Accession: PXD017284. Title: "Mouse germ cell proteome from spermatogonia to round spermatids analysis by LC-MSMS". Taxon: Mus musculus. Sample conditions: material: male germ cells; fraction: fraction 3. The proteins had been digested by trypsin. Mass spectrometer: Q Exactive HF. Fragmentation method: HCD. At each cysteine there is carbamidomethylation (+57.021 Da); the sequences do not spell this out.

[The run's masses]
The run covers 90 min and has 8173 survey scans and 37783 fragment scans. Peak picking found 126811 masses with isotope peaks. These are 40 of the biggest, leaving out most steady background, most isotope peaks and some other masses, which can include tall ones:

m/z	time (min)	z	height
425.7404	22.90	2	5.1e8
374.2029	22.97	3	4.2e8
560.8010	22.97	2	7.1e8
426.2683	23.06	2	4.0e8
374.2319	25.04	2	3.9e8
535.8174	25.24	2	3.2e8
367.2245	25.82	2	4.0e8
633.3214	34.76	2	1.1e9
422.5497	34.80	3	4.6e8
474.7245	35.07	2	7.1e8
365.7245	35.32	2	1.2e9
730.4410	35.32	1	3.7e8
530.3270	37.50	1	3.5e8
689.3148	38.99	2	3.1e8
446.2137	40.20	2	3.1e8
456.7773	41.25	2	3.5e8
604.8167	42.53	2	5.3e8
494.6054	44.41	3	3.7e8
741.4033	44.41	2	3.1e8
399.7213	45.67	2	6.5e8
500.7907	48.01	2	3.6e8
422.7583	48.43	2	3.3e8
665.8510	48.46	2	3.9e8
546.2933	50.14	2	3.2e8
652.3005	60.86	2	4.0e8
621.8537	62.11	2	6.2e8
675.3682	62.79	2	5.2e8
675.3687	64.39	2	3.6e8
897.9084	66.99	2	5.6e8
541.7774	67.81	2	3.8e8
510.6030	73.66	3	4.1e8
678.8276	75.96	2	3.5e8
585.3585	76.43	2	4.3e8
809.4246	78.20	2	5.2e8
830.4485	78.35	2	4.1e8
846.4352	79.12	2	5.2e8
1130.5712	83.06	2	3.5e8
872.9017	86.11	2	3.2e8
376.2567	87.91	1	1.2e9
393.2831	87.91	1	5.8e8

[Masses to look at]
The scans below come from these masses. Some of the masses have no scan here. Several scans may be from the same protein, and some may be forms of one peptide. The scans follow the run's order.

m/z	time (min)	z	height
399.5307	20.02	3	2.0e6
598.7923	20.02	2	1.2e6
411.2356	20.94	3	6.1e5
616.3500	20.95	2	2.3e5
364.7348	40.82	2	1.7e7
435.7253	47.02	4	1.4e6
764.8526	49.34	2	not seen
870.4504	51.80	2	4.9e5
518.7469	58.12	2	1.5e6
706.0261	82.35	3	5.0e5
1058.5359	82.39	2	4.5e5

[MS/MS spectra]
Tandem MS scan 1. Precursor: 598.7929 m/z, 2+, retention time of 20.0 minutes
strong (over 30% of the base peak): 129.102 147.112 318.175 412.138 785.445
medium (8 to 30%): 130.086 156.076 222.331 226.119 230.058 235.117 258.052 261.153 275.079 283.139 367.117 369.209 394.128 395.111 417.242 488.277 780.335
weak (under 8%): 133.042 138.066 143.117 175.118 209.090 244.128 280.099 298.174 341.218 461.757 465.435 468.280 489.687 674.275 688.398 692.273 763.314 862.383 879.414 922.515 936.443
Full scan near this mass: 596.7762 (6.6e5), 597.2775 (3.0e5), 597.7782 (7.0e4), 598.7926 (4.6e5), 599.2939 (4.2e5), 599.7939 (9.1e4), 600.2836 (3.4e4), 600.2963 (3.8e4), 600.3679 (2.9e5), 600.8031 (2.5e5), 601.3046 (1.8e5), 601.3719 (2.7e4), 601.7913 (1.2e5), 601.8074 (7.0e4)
Suggested sequence: CNHPSLAVGNK, high, 99%
Annotation: y1 +K 147.112 | y2 +N 261.153 | y3 +G 318.175 | y4 +V 417.242 | y5 +A 488.277 | y7 +SL 688.398 | y8 +P 785.445 | y9 +H 922.515 | y9^2 461.757 | b2 +CN 275.079 | b3 +H 412.138 | b7 780.335 | b8 +V 879.414 | b9 +G 936.443 | y1-18 129.102 | y1-17 130.086 | y2-17 244.128 | b2-17 258.052 | b3-18 394.128 | b3-17 395.111 | b6-17 692.273 | b7-17 763.314 | b8-17 862.383 | a1 133.042 | internal HP 235.117 | internal PSL 298.174 | internal LAVG 341.218 | internal PSLA 369.209 | internal PSLAV 468.280

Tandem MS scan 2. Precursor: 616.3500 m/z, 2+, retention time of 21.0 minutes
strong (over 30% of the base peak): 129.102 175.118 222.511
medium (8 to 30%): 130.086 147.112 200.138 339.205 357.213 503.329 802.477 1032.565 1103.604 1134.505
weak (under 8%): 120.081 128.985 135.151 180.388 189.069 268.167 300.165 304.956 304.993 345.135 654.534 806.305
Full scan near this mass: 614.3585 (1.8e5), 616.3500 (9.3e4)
Suggested sequence: KATEAIDSLRK, high, 99%
Annotation: y1 +K 147.112 | y4 +SLR 503.329 | y7 +AID 802.477 | y9 +TE 1032.565 | y10 +A 1103.604 | b2 +KA 200.138 | y1-18 129.102 | y1-17 130.086

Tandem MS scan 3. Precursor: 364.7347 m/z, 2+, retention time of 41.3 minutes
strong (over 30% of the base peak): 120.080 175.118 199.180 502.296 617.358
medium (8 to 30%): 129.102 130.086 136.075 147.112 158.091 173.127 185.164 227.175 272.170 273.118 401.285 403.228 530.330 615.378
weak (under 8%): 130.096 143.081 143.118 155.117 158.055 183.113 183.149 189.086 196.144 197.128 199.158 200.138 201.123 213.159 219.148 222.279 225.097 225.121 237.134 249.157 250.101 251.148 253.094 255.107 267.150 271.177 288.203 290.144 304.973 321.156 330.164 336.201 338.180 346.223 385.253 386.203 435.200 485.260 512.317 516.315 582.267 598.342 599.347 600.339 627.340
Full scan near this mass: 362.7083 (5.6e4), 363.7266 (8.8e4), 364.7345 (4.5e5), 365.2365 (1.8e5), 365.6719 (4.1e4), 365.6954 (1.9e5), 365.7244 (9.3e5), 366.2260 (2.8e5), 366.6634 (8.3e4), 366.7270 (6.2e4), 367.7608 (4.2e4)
Suggested sequence: none found

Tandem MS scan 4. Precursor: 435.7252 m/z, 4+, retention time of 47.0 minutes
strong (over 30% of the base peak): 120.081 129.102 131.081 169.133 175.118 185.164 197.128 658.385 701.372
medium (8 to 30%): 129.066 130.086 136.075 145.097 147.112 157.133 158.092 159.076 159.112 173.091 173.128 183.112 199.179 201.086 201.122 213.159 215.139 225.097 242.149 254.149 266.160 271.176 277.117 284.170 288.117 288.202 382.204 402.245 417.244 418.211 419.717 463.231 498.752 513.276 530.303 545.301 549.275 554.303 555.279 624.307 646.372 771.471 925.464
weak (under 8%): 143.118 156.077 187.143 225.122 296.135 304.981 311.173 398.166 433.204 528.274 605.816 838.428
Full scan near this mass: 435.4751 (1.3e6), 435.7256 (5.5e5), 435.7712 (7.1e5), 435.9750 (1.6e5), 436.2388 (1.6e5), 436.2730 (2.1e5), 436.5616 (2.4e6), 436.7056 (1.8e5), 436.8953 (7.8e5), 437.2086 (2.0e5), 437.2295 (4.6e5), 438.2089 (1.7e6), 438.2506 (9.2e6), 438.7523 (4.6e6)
Suggested sequence: GALSAELTASHFGGGVHK selected as M+1, high, 99%
Annotation: y1 +K 147.112 | y2 +H 284.170 | y6 554.303 | y7 +F 701.372 | y8 +H 838.428 | y8^2 419.717 | y9 +S 925.464 | y9^2 463.231 | y10^2 +A 498.752 | y11^2 +T 549.275 | y12^2 +L 605.816 | b2 +GA 129.066 | b3 +L 242.149 | y1-18 129.102 | y1-17 130.086 | y2-18 266.160 | b4-18 311.173 | b5-18 382.204 | internal SAE 288.117 | internal ASH 296.135 | imm F 120.081

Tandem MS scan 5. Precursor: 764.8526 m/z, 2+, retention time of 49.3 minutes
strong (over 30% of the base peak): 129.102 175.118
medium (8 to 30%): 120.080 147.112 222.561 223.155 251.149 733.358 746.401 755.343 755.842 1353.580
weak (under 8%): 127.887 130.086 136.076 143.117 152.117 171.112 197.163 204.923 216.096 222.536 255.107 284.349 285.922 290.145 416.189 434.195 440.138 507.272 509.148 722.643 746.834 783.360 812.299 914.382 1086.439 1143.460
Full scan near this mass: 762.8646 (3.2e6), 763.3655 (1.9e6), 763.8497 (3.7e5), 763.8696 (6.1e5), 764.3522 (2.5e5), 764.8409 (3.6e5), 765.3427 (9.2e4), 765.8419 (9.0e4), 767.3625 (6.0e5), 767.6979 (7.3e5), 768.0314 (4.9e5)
Suggested sequence: no peptide assigned

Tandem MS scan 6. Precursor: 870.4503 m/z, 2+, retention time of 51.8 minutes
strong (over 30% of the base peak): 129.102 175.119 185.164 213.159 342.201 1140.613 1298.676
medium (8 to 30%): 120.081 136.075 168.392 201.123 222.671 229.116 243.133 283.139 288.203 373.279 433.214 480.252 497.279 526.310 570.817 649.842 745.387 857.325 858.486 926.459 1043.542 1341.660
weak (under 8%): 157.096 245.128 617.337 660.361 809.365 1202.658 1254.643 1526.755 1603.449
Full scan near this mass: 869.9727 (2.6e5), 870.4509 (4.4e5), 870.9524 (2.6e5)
Suggested sequence: no reliable match

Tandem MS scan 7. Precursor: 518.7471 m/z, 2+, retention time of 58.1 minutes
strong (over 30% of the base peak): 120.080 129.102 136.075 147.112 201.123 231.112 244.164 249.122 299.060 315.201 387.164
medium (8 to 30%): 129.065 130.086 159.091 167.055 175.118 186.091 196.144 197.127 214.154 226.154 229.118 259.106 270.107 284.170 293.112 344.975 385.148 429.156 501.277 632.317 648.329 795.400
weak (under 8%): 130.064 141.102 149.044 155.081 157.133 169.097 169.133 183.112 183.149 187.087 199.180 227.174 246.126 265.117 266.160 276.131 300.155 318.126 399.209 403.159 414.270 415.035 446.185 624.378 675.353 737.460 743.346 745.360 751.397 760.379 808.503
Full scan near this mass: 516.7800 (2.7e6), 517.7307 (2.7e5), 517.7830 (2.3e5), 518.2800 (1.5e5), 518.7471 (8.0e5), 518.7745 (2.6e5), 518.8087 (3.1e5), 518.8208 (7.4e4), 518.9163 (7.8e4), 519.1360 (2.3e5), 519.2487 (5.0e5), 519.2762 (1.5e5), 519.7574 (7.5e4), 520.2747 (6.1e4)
Suggested sequence: EFQMWAPK, high, 99%
Annotation: y1 +K 147.112 | y2 +P 244.164 | y3 +A 315.201 | y4 +W 501.277 | y5 +M 632.317 | y6 +Q 760.379 | y1-18 129.102 | y1-17 130.086 | y2-18 226.154 | y6-17 743.346 | b2-18 259.106 | b3-18 387.164 | a2 249.122 | internal AP-28 141.102 | internal AP 169.097 | internal FQ 276.131 | internal MW 318.126 | internal QMW 446.185 | imm F 120.080 | imm W 159.091
Looks chimeric with: DLALNLLHK/2 at m/z 518.81, with b2 229.118 | y2 284.170 | b3 300.155 | y5 624.378 | y6 737.460 | y7 808.503

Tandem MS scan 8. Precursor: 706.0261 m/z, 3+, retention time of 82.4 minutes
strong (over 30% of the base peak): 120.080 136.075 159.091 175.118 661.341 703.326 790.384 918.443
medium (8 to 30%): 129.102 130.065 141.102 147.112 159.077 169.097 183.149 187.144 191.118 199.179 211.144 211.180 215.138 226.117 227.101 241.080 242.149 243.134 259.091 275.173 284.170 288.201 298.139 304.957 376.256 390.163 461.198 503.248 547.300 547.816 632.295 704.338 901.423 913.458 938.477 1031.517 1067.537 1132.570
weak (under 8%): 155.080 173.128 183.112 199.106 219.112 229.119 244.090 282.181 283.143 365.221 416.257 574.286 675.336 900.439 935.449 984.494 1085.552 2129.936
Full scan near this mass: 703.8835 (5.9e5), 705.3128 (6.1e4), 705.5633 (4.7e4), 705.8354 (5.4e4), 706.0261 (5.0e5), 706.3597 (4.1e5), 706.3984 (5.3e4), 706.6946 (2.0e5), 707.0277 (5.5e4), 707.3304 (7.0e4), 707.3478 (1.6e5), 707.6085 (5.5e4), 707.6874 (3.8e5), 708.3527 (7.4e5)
Suggested sequence: APEYLEPLATLQENMQIR, high, 99%
Annotation: y1 +R 175.118 | y2 +I 288.201 | y3 +Q 416.257 | y4 +M 547.300 | y5 +N 661.341 | y6 +E 790.384 | y7 +Q 918.443 | y8 +L 1031.517 | y9 +T 1132.570 | b2 +AP 169.097 | b3 +E 298.139 | b4 +Y 461.198 | b5 +L 574.286 | b6 +E 703.326 | b8 +PL 913.458 | b9 +A 984.494 | b10 +T 1085.552 | y7-18 900.439 | y7-17 901.423 | b10-18 1067.537 | a2 141.102 | internal PL-28 183.149 | internal TL-28 187.144 | internal PE-28 199.106 | internal PL 211.144 | internal TL 215.138 | internal PE 227.101 | internal LQ 242.149 | internal LE 243.134 | internal EN 244.090 | internal PLA 282.181 | internal PEY 390.163 | internal PEYL 503.248 | imm Y 136.075

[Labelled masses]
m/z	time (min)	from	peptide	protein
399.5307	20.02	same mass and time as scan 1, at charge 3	CNHPSLAVGNK	Nop14
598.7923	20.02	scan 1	CNHPSLAVGNK	Nop14
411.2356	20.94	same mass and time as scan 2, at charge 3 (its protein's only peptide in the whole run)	KATEAIDSLRK	Fbxo28 (rests on one peptide)
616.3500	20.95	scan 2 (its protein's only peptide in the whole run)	KATEAIDSLRK	Fbxo28 (rests on one peptide)
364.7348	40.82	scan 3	no label	-
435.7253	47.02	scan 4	GALSAELTASHFGGGVHK selected as M+1	Nop14
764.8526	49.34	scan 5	no label	-
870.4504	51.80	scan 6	no label	-
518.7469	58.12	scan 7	EFQMWAPK	a variant or close relative of Chd4
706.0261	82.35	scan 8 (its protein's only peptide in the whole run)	APEYLEPLATLQENMQIR	Brms1l (rests on one peptide)
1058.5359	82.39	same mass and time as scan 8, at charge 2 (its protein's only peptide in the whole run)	APEYLEPLATLQENMQIR	Brms1l (rests on one peptide)

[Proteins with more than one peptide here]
- Scans 1 and 4: 2 peptides of Nucleolar protein 14 (Nop14, Q8R3N1). These scans cover residues 154-171 and 460-470 of its 860 residues.